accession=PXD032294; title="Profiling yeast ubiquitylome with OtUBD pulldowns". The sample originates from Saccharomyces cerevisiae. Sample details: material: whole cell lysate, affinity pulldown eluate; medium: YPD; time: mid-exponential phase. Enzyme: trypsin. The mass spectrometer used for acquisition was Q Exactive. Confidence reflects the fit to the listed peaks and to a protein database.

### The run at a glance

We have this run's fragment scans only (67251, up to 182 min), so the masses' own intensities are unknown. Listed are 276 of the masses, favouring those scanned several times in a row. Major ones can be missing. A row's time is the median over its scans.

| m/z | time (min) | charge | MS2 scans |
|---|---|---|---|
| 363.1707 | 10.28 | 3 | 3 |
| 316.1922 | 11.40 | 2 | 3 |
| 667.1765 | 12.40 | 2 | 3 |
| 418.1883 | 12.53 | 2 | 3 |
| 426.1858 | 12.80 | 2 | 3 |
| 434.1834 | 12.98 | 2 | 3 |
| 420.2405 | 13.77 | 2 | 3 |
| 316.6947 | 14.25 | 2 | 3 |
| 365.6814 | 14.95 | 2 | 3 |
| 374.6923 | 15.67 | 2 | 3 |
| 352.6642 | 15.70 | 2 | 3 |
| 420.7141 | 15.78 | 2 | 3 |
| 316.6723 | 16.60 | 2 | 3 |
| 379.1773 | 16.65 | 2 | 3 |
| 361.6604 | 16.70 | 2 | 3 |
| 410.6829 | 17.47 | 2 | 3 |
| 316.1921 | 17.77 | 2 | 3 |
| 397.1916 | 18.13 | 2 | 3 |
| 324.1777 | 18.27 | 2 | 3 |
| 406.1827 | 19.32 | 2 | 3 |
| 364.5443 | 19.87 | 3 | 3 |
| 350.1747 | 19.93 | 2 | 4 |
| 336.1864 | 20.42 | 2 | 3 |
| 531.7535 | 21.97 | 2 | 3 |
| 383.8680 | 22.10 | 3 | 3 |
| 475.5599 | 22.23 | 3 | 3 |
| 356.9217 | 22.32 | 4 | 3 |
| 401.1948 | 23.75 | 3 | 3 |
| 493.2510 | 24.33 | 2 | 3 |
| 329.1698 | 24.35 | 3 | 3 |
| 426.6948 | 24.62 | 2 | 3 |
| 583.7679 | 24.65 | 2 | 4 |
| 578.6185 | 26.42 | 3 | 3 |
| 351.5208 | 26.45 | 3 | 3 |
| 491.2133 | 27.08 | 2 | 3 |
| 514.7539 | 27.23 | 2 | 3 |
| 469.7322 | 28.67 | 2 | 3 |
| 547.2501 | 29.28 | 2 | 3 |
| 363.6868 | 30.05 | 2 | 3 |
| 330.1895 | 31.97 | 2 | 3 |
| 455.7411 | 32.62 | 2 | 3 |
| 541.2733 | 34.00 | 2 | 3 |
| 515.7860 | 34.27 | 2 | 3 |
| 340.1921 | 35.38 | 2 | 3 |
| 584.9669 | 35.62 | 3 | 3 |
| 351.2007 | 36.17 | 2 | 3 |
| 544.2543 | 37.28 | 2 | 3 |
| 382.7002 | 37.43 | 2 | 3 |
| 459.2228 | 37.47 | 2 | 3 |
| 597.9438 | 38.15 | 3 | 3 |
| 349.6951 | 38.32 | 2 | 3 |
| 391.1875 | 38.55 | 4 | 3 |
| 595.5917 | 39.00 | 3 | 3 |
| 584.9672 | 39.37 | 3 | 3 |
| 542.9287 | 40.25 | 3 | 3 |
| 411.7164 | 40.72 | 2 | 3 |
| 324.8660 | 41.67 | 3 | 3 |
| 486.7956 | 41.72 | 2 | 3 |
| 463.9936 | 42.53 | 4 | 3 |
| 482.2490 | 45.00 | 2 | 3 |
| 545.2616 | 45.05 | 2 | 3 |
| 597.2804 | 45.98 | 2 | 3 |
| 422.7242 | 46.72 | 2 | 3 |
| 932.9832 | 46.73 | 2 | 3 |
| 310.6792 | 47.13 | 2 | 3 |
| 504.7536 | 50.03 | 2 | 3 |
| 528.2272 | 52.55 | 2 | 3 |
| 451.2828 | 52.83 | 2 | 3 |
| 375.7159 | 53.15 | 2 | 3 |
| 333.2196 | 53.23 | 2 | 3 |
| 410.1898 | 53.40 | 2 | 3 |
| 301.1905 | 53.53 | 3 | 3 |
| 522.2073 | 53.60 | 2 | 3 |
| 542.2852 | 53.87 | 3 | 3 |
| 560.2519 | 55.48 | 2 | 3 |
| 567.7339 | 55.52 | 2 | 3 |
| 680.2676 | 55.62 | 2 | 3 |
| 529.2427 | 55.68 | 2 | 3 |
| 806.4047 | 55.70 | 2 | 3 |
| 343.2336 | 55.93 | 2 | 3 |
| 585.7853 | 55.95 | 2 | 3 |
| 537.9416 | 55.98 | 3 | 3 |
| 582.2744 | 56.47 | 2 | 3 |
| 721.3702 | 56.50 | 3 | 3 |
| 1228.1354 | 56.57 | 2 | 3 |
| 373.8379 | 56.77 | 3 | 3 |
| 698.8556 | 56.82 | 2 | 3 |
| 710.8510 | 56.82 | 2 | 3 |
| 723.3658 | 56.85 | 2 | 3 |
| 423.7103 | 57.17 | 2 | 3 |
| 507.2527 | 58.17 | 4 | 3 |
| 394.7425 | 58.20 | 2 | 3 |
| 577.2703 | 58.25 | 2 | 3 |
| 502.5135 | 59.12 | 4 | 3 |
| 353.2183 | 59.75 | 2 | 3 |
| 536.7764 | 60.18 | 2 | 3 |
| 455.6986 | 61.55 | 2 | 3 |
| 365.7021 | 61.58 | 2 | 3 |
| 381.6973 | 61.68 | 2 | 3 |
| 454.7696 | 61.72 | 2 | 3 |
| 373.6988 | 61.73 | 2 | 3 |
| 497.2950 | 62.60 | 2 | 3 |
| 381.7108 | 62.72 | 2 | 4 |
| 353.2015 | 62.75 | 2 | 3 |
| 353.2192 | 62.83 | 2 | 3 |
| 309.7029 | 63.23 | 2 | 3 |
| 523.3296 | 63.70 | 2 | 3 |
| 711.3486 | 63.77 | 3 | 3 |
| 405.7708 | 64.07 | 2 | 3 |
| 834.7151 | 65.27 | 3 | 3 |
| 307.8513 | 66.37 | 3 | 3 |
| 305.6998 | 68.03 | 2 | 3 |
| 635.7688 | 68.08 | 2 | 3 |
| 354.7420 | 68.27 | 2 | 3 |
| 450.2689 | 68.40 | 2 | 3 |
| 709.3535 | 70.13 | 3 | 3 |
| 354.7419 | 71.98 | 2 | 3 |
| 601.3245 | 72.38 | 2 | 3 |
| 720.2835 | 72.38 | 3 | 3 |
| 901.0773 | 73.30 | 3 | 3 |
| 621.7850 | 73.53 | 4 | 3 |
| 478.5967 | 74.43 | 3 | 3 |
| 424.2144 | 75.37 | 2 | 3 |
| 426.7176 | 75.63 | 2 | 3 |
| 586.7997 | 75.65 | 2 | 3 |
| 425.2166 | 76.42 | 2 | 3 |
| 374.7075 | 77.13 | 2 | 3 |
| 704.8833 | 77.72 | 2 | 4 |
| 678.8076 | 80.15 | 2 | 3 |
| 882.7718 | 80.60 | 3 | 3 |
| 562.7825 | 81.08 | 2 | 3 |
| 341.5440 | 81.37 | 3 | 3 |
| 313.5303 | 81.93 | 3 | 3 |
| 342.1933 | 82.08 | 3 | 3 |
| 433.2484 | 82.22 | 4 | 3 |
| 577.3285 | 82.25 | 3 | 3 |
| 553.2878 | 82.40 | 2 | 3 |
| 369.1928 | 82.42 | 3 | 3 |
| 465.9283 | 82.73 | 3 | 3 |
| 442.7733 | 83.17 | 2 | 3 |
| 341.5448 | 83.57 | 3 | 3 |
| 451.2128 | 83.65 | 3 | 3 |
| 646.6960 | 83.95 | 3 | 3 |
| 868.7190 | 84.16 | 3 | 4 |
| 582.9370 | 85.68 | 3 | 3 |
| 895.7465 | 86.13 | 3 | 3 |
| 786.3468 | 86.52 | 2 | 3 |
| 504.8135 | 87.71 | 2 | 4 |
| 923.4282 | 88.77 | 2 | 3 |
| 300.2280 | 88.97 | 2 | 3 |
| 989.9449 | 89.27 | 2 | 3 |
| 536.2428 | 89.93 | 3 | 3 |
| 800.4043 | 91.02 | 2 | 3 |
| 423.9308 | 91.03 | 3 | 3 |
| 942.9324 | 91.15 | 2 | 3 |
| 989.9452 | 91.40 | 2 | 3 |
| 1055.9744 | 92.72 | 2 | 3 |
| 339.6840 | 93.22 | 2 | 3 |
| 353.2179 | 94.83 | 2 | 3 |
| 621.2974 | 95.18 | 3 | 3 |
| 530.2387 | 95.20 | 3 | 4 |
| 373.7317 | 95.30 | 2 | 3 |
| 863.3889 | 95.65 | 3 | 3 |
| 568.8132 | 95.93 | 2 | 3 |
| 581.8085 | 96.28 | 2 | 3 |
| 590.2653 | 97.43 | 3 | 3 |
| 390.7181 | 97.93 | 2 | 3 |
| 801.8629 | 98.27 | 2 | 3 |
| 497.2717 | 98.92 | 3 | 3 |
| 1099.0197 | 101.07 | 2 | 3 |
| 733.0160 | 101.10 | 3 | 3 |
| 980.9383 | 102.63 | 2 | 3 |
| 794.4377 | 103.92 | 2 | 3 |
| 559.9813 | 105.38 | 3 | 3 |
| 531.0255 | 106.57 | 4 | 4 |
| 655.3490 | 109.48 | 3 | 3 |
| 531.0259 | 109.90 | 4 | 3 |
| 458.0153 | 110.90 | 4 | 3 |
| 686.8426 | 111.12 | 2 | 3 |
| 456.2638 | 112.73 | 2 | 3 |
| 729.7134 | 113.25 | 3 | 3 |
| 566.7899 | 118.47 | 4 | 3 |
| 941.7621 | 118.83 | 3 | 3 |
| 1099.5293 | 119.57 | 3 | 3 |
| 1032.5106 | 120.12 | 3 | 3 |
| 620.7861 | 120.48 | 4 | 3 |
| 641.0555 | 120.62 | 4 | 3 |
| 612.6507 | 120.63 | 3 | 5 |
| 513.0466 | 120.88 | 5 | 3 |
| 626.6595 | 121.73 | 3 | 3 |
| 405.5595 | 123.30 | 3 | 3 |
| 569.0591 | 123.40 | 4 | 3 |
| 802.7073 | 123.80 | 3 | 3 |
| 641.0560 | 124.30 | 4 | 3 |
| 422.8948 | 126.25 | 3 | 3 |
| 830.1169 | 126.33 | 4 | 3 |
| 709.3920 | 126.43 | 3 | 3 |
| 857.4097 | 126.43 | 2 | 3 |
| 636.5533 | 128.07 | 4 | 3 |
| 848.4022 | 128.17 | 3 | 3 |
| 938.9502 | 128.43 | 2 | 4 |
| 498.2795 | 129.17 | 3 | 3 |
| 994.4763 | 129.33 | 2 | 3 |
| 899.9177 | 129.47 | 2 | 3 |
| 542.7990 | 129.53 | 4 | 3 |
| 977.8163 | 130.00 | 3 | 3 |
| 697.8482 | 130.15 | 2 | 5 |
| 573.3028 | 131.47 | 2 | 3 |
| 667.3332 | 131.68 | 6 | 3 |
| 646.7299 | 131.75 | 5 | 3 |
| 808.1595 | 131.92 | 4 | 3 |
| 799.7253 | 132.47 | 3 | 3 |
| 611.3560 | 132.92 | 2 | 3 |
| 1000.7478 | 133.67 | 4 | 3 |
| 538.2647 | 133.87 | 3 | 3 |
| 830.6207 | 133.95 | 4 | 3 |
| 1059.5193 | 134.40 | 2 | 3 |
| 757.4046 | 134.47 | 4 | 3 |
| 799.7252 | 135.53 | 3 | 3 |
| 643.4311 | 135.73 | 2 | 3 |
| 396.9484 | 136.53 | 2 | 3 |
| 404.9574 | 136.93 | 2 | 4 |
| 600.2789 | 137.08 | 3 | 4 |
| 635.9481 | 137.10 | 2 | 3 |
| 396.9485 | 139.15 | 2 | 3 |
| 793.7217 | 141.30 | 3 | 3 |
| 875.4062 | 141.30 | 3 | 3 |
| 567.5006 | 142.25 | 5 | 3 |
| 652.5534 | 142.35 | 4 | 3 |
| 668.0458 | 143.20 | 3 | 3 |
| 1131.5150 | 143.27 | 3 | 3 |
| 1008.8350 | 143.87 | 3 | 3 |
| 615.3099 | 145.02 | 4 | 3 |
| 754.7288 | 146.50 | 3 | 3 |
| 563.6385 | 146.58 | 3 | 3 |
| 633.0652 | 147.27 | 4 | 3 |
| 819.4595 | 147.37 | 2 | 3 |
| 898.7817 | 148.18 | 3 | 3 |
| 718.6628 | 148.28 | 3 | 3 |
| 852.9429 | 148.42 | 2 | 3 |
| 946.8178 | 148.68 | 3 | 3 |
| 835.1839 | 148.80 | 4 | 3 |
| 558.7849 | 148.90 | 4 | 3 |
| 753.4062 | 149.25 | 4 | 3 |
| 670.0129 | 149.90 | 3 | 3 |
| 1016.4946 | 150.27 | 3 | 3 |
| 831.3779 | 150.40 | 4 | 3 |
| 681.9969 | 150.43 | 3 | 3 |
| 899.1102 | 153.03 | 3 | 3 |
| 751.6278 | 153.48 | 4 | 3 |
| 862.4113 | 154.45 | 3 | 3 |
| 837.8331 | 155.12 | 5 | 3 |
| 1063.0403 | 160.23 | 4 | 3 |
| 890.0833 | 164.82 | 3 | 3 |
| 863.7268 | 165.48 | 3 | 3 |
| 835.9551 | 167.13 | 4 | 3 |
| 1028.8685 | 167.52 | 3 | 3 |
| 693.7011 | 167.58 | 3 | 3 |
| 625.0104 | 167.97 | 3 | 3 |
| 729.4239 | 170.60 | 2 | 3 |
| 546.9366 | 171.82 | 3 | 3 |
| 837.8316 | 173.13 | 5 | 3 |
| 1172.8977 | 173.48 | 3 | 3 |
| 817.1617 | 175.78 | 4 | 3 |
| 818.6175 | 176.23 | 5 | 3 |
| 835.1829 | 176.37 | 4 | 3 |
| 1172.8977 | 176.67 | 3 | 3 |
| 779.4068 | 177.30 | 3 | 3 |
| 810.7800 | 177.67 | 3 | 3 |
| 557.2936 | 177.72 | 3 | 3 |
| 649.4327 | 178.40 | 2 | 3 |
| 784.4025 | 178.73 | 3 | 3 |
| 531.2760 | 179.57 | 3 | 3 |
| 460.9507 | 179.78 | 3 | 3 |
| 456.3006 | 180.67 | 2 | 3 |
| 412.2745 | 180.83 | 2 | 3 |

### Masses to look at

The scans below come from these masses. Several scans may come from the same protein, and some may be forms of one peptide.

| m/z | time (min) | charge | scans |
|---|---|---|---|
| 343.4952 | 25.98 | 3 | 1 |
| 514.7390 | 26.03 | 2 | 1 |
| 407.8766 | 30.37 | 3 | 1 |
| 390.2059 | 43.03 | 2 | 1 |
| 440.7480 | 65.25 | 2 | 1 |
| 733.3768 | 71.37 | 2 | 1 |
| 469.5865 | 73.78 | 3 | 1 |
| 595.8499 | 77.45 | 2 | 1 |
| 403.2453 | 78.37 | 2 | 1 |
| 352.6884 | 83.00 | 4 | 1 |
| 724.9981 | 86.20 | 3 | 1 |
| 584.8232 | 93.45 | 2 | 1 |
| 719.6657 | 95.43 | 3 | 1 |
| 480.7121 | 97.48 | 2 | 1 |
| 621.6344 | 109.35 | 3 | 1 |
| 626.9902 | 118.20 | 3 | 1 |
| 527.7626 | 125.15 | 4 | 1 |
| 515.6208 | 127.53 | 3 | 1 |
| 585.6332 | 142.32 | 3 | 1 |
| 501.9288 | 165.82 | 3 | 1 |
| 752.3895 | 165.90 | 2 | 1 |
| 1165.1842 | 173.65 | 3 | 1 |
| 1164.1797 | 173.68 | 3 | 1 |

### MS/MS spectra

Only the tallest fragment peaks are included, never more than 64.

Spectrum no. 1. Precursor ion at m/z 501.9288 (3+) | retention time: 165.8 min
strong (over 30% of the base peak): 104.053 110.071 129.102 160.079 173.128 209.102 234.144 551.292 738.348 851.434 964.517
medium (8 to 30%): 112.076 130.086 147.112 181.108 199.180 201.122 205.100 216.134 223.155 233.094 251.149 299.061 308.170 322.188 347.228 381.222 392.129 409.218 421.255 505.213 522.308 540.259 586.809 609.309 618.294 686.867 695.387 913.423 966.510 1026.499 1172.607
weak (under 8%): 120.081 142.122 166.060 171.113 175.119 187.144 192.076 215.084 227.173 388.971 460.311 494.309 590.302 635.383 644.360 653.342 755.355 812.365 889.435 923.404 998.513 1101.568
Ions assigned: {"y1 +K": 147.112, "y2 +S": 234.144, "y3 +L": 347.228, "y4 +L": 460.311, "y5 +C[Methylthio]": 609.309, "y6 +E": 738.348, "y7 +I": 851.434, "y8 +L": 964.517, "y9 +H": 1101.568, "y9++": 551.292, "y10 +A": 1172.607, "y10++": 586.809, "y12++ +TV": 686.867, "b2 +MT": 233.094, "b5 +VAH": 540.259, "b6 +L": 653.342, "y1-H2O": 129.102, "y1-NH3": 130.086, "y2-H2O": 216.134, "b2-H2O": 215.084, "a2": 205.100, "int(VA)": 171.113, "int(TV-CO)": 173.128, "int(AH-CO)": 181.108, "int(LI-CO)": 199.180, "int(TV)": 201.122, "int(AH)": 209.102, "int(HL-CO)": 223.155, "int(LI)": 227.173, "int(HL)": 251.149, "int(VAH)": 308.170, "int(AHL)": 322.188, "int(IEC[Methylthio])": 392.129, "int(TVAH)": 409.218, "int(VAHL)": 421.255, "int(LIEC[Methylthio])": 505.213, "imm M": 104.053, "imm H": 110.071}
Match: MTVAHLIEC[Methylthio]LLSK, 0.99

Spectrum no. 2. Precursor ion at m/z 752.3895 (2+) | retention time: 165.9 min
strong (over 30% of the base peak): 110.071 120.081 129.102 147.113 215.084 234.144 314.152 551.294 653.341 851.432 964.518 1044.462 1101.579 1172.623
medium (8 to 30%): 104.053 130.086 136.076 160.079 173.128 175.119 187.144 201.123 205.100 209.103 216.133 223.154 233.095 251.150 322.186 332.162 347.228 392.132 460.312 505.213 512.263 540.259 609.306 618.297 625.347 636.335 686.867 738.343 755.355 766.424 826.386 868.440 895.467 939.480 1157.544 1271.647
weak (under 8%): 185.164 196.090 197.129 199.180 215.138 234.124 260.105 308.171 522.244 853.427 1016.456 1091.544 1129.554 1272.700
Same neutral mass as scan 1, in a different charge state and at about the same time. Shared peaks include scan 1's y5, y6, y7, y8, y9, y9++, y10 and y12++.
Ions assigned: {"y1 +K": 147.113, "y2 +S": 234.144, "y3 +L": 347.228, "y4 +L": 460.312, "y5 +C[Methylthio]": 609.306, "y6 +E": 738.343, "y7 +I": 851.432, "y8 +L": 964.518, "y9 +H": 1101.579, "y9++": 551.294, "y10 +A": 1172.623, "y11++ +V": 636.335, "y12++ +T": 686.867, "b2 +MT": 233.095, "b3 +V": 332.162, "b5 +AH": 540.259, "b6 +L": 653.341, "b7 +I": 766.424, "b8 +E": 895.467, "b9 +C[Methylthio]": 1044.462, "b10 +L": 1157.544, "y1-H2O": 129.102, "y1-NH3": 130.086, "y2-H2O": 216.133, "b2-H2O": 215.084, "b3-H2O": 314.152, "b5-H2O": 522.244, "a2": 205.100, "a5": 512.263, "a6": 625.347, "a10": 1129.554, "int(TV-CO)": 173.128, "int(TV)": 201.123, "int(AH)": 209.103, "int(HL-CO)": 223.154, "int(HL)": 251.150, "int(VAH)": 308.171, "int(AHL)": 322.186, "int(IEC[Methylthio])": 392.132, "int(LIEC[Methylthio])": 505.213, "imm M": 104.053, "imm H": 110.071}
Match: MTVAHLIEC[Methylthio]LLSK, 0.99

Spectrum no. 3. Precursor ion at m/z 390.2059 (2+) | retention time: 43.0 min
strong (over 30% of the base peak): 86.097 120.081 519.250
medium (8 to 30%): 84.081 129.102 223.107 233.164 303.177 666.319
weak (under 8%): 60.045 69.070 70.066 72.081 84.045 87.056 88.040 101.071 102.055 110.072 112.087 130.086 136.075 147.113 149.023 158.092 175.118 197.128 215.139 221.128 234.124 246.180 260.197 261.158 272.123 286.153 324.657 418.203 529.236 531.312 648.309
Ions assigned: {"y1 +R": 175.118, "y3 +AG": 303.177, "y4 +D": 418.203, "y5 +T": 519.250, "y6 +F": 666.319, "b2 +IF": 261.158, "y1-NH3": 158.092, "y3-NH3": 286.153, "y6-H2O": 648.309, "y6-H2O++": 324.657, "a2": 233.164, "imm L/I": 86.097, "imm D": 88.040, "imm R-NH3": 112.087, "imm F": 120.081}
Match: IFTDAGR, 0.99

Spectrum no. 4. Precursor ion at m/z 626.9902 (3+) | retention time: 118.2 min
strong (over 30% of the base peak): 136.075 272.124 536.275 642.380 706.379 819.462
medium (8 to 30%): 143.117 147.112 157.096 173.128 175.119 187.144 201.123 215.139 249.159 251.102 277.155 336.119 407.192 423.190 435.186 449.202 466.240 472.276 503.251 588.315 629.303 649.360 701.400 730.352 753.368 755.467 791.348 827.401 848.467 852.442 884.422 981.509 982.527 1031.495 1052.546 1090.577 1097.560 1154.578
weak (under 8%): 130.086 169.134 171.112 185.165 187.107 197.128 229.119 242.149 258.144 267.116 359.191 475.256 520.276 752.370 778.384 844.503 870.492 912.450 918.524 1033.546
Ions assigned: {"y1 +R": 175.119, "y3 +YQ": 466.240, "y4 +Y": 629.303, "y5 +T": 730.352, "y6 +P": 827.401, "y7 +G": 884.422, "y8 +F": 1031.495, "b5": 588.315, "b6 +I": 701.400, "b7 +F": 848.467, "imm Y": 136.075}
Match: KLM[Oxidation]AQIFFGPTYYQR, 0.99

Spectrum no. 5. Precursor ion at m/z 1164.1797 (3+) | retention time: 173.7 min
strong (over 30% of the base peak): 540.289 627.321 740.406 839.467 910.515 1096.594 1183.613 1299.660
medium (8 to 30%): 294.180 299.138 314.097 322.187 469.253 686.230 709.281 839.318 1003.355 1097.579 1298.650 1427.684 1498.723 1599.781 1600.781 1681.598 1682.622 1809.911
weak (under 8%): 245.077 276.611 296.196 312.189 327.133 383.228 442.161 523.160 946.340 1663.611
Ions assigned: {"y2 +FR": 322.187, "y3 +F": 469.253, "y4 +A": 540.289, "y5 +S": 627.321, "y6 +I": 740.406, "y7 +V": 839.467, "y8 +A": 910.515, "y9 +W": 1096.594, "y10 +S": 1183.613, "y11 +D": 1298.650, "y12 +E": 1427.684, "y13 +A": 1498.723, "y14 +T": 1599.781, "y16 +PI": 1809.911, "b2 +YY": 327.133, "b3 +D": 442.161, "b5 +ED": 686.230, "b7 +PY": 946.340, "b8 +G": 1003.355, "b14": 1681.598, "b14-H2O": 1663.611, "a2": 299.138, "int(DE)": 245.077, "int(PIT-H2O)": 294.180, "int(PIT)": 312.189, "int(APIT)": 383.228, "int(PYGFED)": 709.281, "y11 isotope": 1299.660, "y14 isotope": 1600.781}
Match: YYDEDPYGFEDESAPITAEDSWAVISAFFR, 0.99

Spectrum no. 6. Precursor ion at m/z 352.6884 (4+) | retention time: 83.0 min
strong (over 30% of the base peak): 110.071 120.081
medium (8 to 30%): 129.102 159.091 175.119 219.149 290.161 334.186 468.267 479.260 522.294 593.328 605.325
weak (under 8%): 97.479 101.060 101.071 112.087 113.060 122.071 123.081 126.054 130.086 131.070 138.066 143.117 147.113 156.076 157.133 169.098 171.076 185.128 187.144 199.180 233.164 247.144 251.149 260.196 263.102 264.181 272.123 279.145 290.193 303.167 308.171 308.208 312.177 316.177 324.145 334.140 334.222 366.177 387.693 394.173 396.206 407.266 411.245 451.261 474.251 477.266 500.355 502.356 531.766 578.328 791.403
Ions assigned: {"y1 +R": 175.119, "y2 +H": 312.177, "y3 +V": 411.245, "y4 +G": 468.267, "y5 +H": 605.325, "y5++": 303.167, "y6 +W": 791.403, "y6++": 396.206, "y8++ +GV": 474.251, "y9++ +N[Deamidated]": 531.766, "b2 +VF": 247.144, "y6-NH3++": 387.693, "a2": 219.149, "int(VN[Deamidated]G)": 272.123, "int(WH)": 324.145, "imm H": 110.071, "imm R-NH3": 112.087, "imm F": 120.081, "imm W": 159.091}
Match: VFVN[Deamidated]GVWHGVHR, 0.90

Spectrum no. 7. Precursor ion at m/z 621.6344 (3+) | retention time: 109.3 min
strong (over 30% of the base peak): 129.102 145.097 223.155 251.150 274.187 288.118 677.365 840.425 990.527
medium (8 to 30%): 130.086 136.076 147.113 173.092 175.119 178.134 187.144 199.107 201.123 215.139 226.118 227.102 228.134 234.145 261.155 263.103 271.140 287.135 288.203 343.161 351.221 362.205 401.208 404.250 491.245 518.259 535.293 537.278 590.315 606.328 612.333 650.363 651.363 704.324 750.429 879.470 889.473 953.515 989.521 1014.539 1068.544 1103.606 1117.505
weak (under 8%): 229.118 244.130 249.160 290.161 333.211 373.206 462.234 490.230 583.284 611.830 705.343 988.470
Ions assigned: nothing assigned
Match: no reliable match

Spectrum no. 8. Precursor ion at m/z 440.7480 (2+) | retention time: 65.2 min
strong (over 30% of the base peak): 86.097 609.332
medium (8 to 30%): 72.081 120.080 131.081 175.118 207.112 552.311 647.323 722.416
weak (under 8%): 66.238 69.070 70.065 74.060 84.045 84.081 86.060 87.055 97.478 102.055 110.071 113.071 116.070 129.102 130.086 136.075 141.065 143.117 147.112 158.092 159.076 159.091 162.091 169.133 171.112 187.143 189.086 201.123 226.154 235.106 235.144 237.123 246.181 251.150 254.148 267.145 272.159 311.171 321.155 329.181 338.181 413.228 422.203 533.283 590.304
Ions assigned: {"y1 +R": 175.118, "y2 +Y": 338.181, "y4 +IT": 552.311, "y5 +G": 609.332, "y6 +I": 722.416, "b2 +GT": 159.076, "b3 +I": 272.159, "b4 +G": 329.181, "y1-NH3": 158.092, "y2-NH3": 321.155, "y3-NH3": 422.203, "b2-H2O": 141.065, "b3-H2O": 254.148, "b4-H2O": 311.171, "a2": 131.081, "int(IG-CO)": 143.117, "int(IG)": 171.112, "imm T": 74.060, "imm L/I": 86.097, "imm Y": 136.075}
Match: GTIGITYR, 0.99

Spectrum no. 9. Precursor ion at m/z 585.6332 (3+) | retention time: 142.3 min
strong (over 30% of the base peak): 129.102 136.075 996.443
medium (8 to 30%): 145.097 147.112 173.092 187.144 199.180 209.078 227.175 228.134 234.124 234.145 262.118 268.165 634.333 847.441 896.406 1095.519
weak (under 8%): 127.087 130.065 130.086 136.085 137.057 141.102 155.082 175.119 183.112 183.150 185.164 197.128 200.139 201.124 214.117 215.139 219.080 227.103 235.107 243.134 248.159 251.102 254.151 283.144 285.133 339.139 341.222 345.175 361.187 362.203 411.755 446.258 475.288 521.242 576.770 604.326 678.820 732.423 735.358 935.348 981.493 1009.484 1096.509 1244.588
Ions assigned: {"y1 +K": 147.112, "y2 +S": 234.145, "y3 +Q": 362.203, "y4 +I": 475.288, "y5 +E": 604.326, "y6 +K": 732.423, "y7 +D": 847.441, "y8 +C[Methylthio]": 996.443, "y9 +V": 1095.519, "y11++ +NF": 678.820, "y12++ +L": 735.358, "b2 +AT": 173.092, "y1-H2O": 129.102, "y1-NH3": 130.086, "y3-NH3": 345.175, "b2-H2O": 155.082, "b3-H2O": 268.165, "a2": 145.097, "int(NFV)": 361.187}
Match: ATLLNFVC[Methylthio]DKEIQSK, 0.99

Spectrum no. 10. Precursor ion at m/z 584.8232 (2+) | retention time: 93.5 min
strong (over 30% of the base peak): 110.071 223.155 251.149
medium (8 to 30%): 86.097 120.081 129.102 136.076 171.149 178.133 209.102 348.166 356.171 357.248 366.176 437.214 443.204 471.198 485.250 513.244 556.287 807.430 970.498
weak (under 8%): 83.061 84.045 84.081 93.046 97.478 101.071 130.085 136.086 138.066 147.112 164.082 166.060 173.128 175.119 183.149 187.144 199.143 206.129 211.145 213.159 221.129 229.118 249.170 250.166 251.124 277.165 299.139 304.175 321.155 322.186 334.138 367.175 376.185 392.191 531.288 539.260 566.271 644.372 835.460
Ions assigned: {"y1 +R": 175.119, "y4 +EQV": 531.288, "y5 +L": 644.372, "y6 +Y": 807.430, "y7 +Y": 970.498, "b2 +VV": 199.143, "a2": 171.149, "imm E-H2O": 84.045, "imm L/I": 86.097, "imm Q": 101.071, "imm Y": 136.076}
Match: VVYYLEQVR, 0.99

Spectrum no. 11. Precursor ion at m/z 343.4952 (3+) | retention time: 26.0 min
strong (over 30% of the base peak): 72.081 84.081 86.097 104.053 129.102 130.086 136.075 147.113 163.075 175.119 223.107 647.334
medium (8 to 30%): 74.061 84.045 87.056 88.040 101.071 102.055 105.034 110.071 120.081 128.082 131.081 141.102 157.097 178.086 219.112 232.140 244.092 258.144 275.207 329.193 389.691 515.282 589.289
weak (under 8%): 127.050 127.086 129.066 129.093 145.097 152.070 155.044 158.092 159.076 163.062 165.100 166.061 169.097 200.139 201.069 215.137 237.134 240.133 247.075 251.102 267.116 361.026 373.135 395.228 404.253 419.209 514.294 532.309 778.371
Ions assigned: {"y1 +K": 147.113, "y1++": 74.061, "y2 +K": 275.207, "y3 +E": 404.253, "y4 +Q": 532.309, "y5 +D": 647.334, "y6 +M": 778.371, "y6++": 389.691, "b2 +SY": 251.102, "y1-H2O": 129.102, "y1-NH3": 130.086, "y4-H2O": 514.294, "y4-NH3": 515.282, "y4-NH3++": 258.144, "a2": 223.107, "int(DQE)": 373.135, "imm E-H2O": 84.045, "imm K-NH3": 84.081, "imm D": 88.040, "imm Q": 101.071, "imm E": 102.055, "imm M": 104.053, "imm Y": 136.075}
Match: SYMDQEKK, 0.99

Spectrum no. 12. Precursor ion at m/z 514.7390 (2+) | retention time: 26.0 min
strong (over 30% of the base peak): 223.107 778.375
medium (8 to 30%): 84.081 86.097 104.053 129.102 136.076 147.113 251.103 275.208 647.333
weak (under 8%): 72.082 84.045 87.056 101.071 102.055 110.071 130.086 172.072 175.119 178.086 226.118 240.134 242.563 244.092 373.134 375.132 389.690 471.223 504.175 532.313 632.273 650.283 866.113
The same neutral mass as scan 11, at another charge and at about the same time. The peaks in common include scan 11's b2, y1, y2, y4, y5, y6 and y6++.
Ions assigned: {"y1 +K": 147.113, "y2 +K": 275.208, "y4 +QE": 532.313, "y5 +D": 647.333, "y6 +M": 778.375, "y6++": 389.690, "y7++ +Y": 471.223, "b2 +SY": 251.103, "y1-H2O": 129.102, "y1-NH3": 130.086, "a2": 223.107, "int(DQ)": 244.092, "int(DQE)": 373.134, "int(MDQ)": 375.132, "int(MDQE)": 504.175, "imm E-H2O": 84.045, "imm K-NH3": 84.081, "imm Q": 101.071, "imm E": 102.055, "imm M": 104.053, "imm Y": 136.076}
Match: SYMDQEKK, 0.99

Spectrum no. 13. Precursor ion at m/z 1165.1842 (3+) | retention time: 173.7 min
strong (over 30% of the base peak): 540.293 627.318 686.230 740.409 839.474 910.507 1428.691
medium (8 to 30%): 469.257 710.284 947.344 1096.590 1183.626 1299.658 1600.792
Ions assigned: {"y3 +FFR": 469.257, "y4 +A": 540.293, "y5 +S": 627.318, "y6 +I": 740.409, "y7 +V": 839.474, "y8 +A": 910.507, "y9 +W": 1096.590, "y10 +S": 1183.626, "b5": 686.230}
Match: YYDEDPYGFEDESAPITAEDSWAVISAFFR via the M+3 peak, 0.90

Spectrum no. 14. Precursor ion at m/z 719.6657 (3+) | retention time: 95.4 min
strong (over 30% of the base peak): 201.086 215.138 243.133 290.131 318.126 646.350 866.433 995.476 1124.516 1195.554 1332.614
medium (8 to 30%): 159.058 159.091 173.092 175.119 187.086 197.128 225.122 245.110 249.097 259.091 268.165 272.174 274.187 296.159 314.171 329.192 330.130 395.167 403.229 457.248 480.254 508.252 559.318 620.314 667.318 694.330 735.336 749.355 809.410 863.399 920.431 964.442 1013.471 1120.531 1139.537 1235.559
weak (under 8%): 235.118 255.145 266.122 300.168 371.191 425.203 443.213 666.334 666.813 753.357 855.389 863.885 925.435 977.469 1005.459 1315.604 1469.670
Ions assigned: {"y1 +R": 175.119, "y2 +P": 272.174, "y3 +G": 329.192, "y4 +Q": 457.248, "y5 +Y": 620.314, "y6 +E": 749.355, "y7 +N": 863.399, "y8 +T": 964.442, "y10 +GV": 1120.531, "y11 +D": 1235.559, "y12 +P": 1332.614, "y12++": 666.813, "y13 +H": 1469.670, "y13++": 735.336, "y15++ +EQ": 863.885, "y16++ +L": 920.431, "y17++ +W": 1013.471, "b2 +MW": 318.126, "y2-NH3": 255.145, "a2": 290.131, "int(LE-CO)": 215.138, "int(LE-H2O)": 225.122, "int(HP)": 235.118, "int(LE)": 243.133, "int(QH)": 266.122, "int(WL)": 300.168, "int(LEQ)": 371.191, "int(EQH)": 395.167, "int(LEQH)": 508.252, "imm W": 159.091, "y12++ isotope": 667.318}
Match: MWLEQHPDGVTNEYQGPR, 0.99

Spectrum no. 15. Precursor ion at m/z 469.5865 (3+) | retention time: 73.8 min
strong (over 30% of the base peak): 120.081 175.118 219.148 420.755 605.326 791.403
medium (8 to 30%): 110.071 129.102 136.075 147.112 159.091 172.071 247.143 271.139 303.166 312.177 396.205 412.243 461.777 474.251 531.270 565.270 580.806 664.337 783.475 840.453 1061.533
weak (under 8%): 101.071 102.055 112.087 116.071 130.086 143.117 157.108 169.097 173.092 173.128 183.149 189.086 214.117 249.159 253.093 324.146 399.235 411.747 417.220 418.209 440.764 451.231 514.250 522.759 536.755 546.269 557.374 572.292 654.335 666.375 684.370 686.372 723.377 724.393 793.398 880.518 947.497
Compared with scan 6, the neutral mass is about 0.99 Da lighter. The peaks in common include scan 6's b2, y1, y2, y5, y5++, y6, y6++ and y8++. Shifted by that mass, divided by the ion's charge: that scan's y9++ to 531.270.
Ions assigned: {"y1 +R": 175.118, "y2 +H": 312.177, "y5 +HGV": 605.326, "y5++": 303.166, "y6 +W": 791.403, "y6++": 396.205, "y8 +GV": 947.497, "y8++": 474.251, "y9 +N": 1061.533, "y9++": 531.270, "y10++ +V": 580.806, "y11++ +F": 654.335, "b2 +VF": 247.143, "y1-H2O": 157.108, "y9-NH3++": 522.759, "y10-NH3++": 572.292, "a2": 219.148, "int(NG)": 172.071, "int(VN)": 214.117, "int(VNG)": 271.139, "int(WH)": 324.146, "int(FVNG)": 418.209, "imm H": 110.071, "imm R-NH3": 112.087, "imm F": 120.081, "imm W": 159.091}
Match: VFVNGVWHGVHR, 0.99

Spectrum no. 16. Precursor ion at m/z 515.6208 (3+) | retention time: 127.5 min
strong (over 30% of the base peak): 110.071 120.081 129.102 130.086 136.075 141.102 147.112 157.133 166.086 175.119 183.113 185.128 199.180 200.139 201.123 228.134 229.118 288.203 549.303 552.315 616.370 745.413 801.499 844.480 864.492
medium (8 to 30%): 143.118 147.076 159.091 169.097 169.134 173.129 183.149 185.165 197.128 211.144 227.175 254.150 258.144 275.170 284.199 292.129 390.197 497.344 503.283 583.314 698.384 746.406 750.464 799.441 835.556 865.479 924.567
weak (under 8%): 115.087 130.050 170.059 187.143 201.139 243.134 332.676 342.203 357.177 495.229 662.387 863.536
Ions assigned: {"y1 +K": 147.112, "y5": 549.303, "y6 +I": 662.387, "y7 +H": 799.441, "b2 +ID": 229.118, "b3 +I": 342.203, "b6 +YQI": 746.406, "y1-H2O": 129.102, "y1-NH3": 130.086, "y2-H2O": 200.139, "a2": 201.123, "imm H": 110.071, "imm Y": 136.075}
Match: IDIYQIHIPYAAK, 0.99

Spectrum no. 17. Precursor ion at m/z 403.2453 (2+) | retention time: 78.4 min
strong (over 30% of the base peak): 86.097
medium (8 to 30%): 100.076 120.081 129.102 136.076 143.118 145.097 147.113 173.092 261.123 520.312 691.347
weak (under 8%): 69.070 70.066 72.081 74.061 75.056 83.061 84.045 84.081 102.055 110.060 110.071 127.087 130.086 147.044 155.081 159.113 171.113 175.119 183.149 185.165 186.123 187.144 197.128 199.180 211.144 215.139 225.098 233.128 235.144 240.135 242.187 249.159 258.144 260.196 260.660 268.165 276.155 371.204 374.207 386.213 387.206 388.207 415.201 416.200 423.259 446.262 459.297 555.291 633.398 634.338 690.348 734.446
Ions assigned: {"y1 +K": 147.113, "y2 +I": 260.196, "y3 +Y": 423.259, "y4 +P": 520.312, "y4++": 260.660, "y5 +L": 633.398, "y6 +T": 734.446, "b2 +AT": 173.092, "y1-H2O": 129.102, "y1-NH3": 130.086, "y2-H2O": 242.187, "b2-H2O": 155.081, "b3-H2O": 268.165, "a2": 145.097, "int(LP-CO)": 183.149, "int(TL-CO)": 187.144, "int(TL-H2O)": 197.128, "int(LP)": 211.144, "int(TL)": 215.139, "int(PY-CO)": 233.128, "int(PY)": 261.123, "int(LPY)": 374.207, "imm P": 70.066, "imm T": 74.061, "imm K-NH3": 84.081, "imm L/I": 86.097, "imm Y": 136.076}
Match: ATLPYIK, 0.99

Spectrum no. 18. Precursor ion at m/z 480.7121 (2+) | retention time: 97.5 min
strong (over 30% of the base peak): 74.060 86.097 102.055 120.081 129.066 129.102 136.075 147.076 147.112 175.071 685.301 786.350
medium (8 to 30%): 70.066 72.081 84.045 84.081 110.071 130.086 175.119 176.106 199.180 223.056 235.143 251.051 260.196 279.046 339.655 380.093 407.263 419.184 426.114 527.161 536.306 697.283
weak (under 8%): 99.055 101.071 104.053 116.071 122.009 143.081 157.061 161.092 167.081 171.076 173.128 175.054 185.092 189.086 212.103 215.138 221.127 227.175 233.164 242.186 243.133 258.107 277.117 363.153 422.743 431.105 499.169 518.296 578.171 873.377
Ions assigned: {"y1 +K": 147.112, "y2 +L": 260.196, "y3 +F": 407.263, "y4 +E": 536.306, "y5 +C[Methylthio]": 685.301, "y6 +T": 786.350, "y7 +S": 873.377, "b2 +SS": 175.071, "y1-H2O": 129.102, "y1-NH3": 130.086, "y2-H2O": 242.186, "y4-H2O": 518.296, "b2-H2O": 157.061, "b3-H2O": 258.107, "a2": 147.076, "int(ST-CO)": 161.092, "int(ST-H2O)": 171.076, "int(ST)": 189.086, "int(TC[Methylthio]-CO)": 223.056, "int(TC[Methylthio])": 251.051, "int(EF)": 277.117, "int(C[Methylthio]E)": 279.046, "int(TC[Methylthio]E)": 380.093, "int(C[Methylthio]EF)": 426.114, "int(TC[Methylthio]EF)": 527.161, "imm T": 74.060, "imm E-H2O": 84.045, "imm K-NH3": 84.081, "imm L/I": 86.097, "imm E": 102.055, "imm F": 120.081}
Match: SSTC[Methylthio]EFLK, 0.99

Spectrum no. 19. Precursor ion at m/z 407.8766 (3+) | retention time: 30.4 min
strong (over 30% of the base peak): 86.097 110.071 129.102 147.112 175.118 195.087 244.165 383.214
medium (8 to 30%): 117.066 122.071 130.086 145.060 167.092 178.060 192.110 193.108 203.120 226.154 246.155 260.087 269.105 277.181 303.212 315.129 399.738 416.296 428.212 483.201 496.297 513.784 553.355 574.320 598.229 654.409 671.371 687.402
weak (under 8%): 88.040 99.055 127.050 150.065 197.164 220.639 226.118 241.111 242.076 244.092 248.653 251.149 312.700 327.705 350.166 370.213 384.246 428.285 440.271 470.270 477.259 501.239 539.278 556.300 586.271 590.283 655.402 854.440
Ions assigned: {"y1 +R": 175.118, "y2 +A": 246.155, "y3 +H": 383.214, "y3++": 192.110, "y4 +I": 496.297, "y4++": 248.653, "y5++ +K": 312.700, "y6++ +D": 370.213, "y7 +D": 854.440, "y8++ +V": 477.259, "b2 +HM": 269.105, "b4 +VD": 483.201, "b5 +D": 598.229, "b3-H2O": 350.166, "a2": 241.111, "imm L/I": 86.097, "imm D": 88.040, "imm H": 110.071}
Match: HMVDDKIHAR, 0.99

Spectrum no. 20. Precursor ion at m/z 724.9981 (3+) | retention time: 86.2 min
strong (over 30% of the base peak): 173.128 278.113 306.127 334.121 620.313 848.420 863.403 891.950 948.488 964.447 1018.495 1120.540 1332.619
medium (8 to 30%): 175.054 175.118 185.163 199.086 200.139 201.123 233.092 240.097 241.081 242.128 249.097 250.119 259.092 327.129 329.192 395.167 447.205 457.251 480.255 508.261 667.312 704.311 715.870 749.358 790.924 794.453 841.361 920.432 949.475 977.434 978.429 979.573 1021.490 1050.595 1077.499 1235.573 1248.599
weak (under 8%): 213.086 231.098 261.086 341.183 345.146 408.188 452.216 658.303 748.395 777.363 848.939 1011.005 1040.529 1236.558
Against scan 14, the neutral mass is about 16.00 Da heavier. Recurring here: scan 14's y5, y6, y7, y8, y10, y11, y12 and y16++. Moved by the same mass: scan 14's b2 to 334.121.
Ions assigned: {"y1 +R": 175.118, "y3 +GP": 329.192, "y4 +Q": 457.251, "y5 +Y": 620.313, "y6 +E": 749.358, "y7 +N": 863.403, "y8 +T": 964.447, "y10 +GV": 1120.540, "y11 +D": 1235.573, "y12 +P": 1332.619, "y16++": 920.432, "b2 +M[Oxidation]W": 334.121, "b3 +L": 447.205, "b5 +EQ": 704.311, "b6 +H": 841.361, "y12-NH3++": 658.303, "b6-CH4SO": 777.363, "a2": 306.127, "int(VT-CO)": 173.128, "int(VT)": 201.123, "int(PD)": 213.086, "int(EQH)": 395.167}
Match: M[Oxidation]WLEQHPDGVTNEYQGPR, 0.99

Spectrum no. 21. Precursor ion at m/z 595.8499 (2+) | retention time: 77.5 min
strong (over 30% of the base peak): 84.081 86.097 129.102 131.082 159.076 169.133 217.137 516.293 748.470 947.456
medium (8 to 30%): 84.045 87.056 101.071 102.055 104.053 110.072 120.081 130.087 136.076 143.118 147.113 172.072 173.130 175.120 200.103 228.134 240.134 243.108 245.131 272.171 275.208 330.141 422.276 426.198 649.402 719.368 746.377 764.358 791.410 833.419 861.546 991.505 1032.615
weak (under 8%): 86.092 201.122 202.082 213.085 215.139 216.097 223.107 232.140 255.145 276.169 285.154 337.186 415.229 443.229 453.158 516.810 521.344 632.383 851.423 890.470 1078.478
Ions assigned: {"y1 +K": 147.113, "y2 +K": 275.208, "y3 +F": 422.276, "y4 +V": 521.344, "y5 +Q": 649.402, "y6 +V": 748.470, "y7 +I": 861.546, "y9 +GN": 1032.615, "y9++": 516.810, "b2 +SA": 159.076, "b3 +G": 216.097, "b4 +N": 330.141, "b5 +I": 443.229, "y1-H2O": 129.102, "y1-NH3": 130.087, "y5-NH3": 632.383, "b5-NH3": 426.198, "a2": 131.082, "a5": 415.229, "int(AGN)": 243.108, "int(GNI)": 285.154, "imm Q-NH3": 84.045, "imm K-NH3": 84.081, "imm L/I": 86.097, "imm N": 87.056, "imm Q": 101.071, "imm F": 120.081}
Match: SAGNIVQVFKK, 0.99
Another precursor seems to contribute: LMNSTEPFPR (2+), giving y1 175.120, b2 245.131, y2 272.171, y4 516.293, y6 746.377, y7 833.419, y8 947.456

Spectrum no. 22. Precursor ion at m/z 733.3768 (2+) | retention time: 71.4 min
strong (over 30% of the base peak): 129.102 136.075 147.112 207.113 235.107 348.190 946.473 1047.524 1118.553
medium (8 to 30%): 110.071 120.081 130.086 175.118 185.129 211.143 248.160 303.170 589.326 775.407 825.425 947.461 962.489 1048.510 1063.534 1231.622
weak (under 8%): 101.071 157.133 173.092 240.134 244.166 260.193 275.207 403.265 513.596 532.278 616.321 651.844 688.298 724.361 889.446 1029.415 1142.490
Ions assigned: {"y1 +K": 147.112, "y2 +K": 275.207, "y3 +Q": 403.265, "y5 +GE": 589.326, "y6 +W": 775.407, "y7 +N": 889.446, "y8 +G": 946.473, "y9 +T": 1047.524, "y10 +A": 1118.553, "y11 +L": 1231.622, "y11++": 616.321, "y12++ +A": 651.844, "b2 +YA": 235.107, "b3 +L": 348.190, "y1-H2O": 129.102, "y1-NH3": 130.086, "a2": 207.113, "precursor-H2O++": 724.361, "int(AL-CO)": 157.133, "int(AT)": 173.092, "int(AL)": 185.129, "imm Q": 101.071, "imm Y": 136.075}
Match: YALATGNWGEQKK, 0.99

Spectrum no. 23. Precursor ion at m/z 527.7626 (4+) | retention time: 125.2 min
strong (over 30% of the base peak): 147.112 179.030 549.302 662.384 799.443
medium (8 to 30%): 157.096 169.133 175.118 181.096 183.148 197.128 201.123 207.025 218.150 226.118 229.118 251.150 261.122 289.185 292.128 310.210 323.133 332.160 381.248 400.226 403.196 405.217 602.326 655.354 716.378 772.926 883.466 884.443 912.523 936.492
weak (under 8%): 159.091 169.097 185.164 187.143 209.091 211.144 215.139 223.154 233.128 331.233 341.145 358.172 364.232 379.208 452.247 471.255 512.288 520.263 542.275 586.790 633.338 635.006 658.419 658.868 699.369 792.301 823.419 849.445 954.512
Against scan 16, the neutral mass is about 563.18 Da heavier. The peaks in common include scan 16's y1, y5, y6 and y7. Moved by the same mass: that scan's b2 to 792.301 (b7 here).
Ions assigned: {"y1 +K": 147.112, "y2 +A": 218.150, "y3 +A": 289.185, "y4 +Y": 452.247, "y5 +P": 549.302, "y6 +I": 662.384, "y7 +H": 799.443, "y7++": 400.226, "y8 +I": 912.523, "y10++ +YQ": 602.326, "y11++ +I": 658.868, "y12++ +D": 716.378, "y13++ +I": 772.926, "b2 +GC[Methylthio]": 207.025, "b7": 792.301, "y2-NH3": 201.123, "y9-NH3++": 512.288, "a2": 179.030, "int(IP-CO)": 183.148, "int(IP)": 211.144, "int(IH-CO)": 223.154, "int(ID)": 229.118, "int(PY-CO)": 233.128, "int(IH)": 251.150, "int(PY)": 261.122, "int(YQ)": 292.128, "int(PYA)": 332.160, "int(DNK)": 358.172, "int(IHI)": 364.232, "int(QIH)": 379.208, "int(PYAA)": 403.196, "int(DNKI)": 471.255}
Match: GC[Methylthio]DNKIDIYQIHIPYAAK, 0.99

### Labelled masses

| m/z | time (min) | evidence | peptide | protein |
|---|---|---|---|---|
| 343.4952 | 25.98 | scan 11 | SYMDQEKK | RPB2 |
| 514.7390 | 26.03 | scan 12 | SYMDQEKK | RPB2 |
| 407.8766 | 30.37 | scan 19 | HMVDDKIHAR | RPB2 |
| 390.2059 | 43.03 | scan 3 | IFTDAGR | RPB2 |
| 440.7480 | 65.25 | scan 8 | GTIGITYR | RPB2 |
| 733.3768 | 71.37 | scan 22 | YALATGNWGEQKK | RPB2 |
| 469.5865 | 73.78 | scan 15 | VFVNGVWHGVHR | RPB2 |
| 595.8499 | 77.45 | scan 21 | SAGNIVQVFKK | RPB2 |
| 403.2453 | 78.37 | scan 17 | ATLPYIK | RPB2 |
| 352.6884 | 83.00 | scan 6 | VFVN[Deamidated]GVWHGVHR | RPB2 |
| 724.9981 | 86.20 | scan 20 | M[Oxidation]WLEQHPDGVTNEYQGPR | FAP7 |
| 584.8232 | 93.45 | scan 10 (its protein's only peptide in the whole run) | VVYYLEQVR | COG7 (rests on one peptide) |
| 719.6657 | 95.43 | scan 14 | MWLEQHPDGVTNEYQGPR | FAP7 |
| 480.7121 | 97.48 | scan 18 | SSTC[Methylthio]EFLK | FAP7 |
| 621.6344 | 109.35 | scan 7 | no label | - |
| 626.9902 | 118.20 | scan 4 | KLM[Oxidation]AQIFFGPTYYQR | RPB2 |
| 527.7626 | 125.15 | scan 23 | GC[Methylthio]DNKIDIYQIHIPYAAK | RPB2 |
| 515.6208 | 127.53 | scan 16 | IDIYQIHIPYAAK | RPB2 |
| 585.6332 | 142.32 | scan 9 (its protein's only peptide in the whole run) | ATLLNFVC[Methylthio]DKEIQSK | MRL1 (rests on one peptide) |
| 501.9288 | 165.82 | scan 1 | MTVAHLIEC[Methylthio]LLSK | RPB2 |
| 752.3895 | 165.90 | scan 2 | MTVAHLIEC[Methylthio]LLSK | RPB2 |
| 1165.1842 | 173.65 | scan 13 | YYDEDPYGFEDESAPITAEDSWAVISAFFR via the M+3 peak | RPB2 |
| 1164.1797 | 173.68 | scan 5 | YYDEDPYGFEDESAPITAEDSWAVISAFFR | RPB2 |

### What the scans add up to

- Scans 1, 2, 3, 4, 5, 6, 8, 11, 12, 13, 15, 16, 17, 19, 21, 22 and 23: 13 peptides of DNA-directed RNA polymerase II subunit RPB2 (RPB2, P08518). These scans cover residues 10-39, 218-228, 271-277, 459-471, 580-591, 626-632, 858-865, 988-995, 1021-1033, 1080-1094, 1097-1106 and 1184-1201 of its 1224 residues.
- Scans 14, 18 and 20: 2 peptides of Adenylate kinase isoenzyme 6 homolog FAP7 (FAP7, Q12055). These scans cover residues 21-28 and 170-187 of its 197 residues.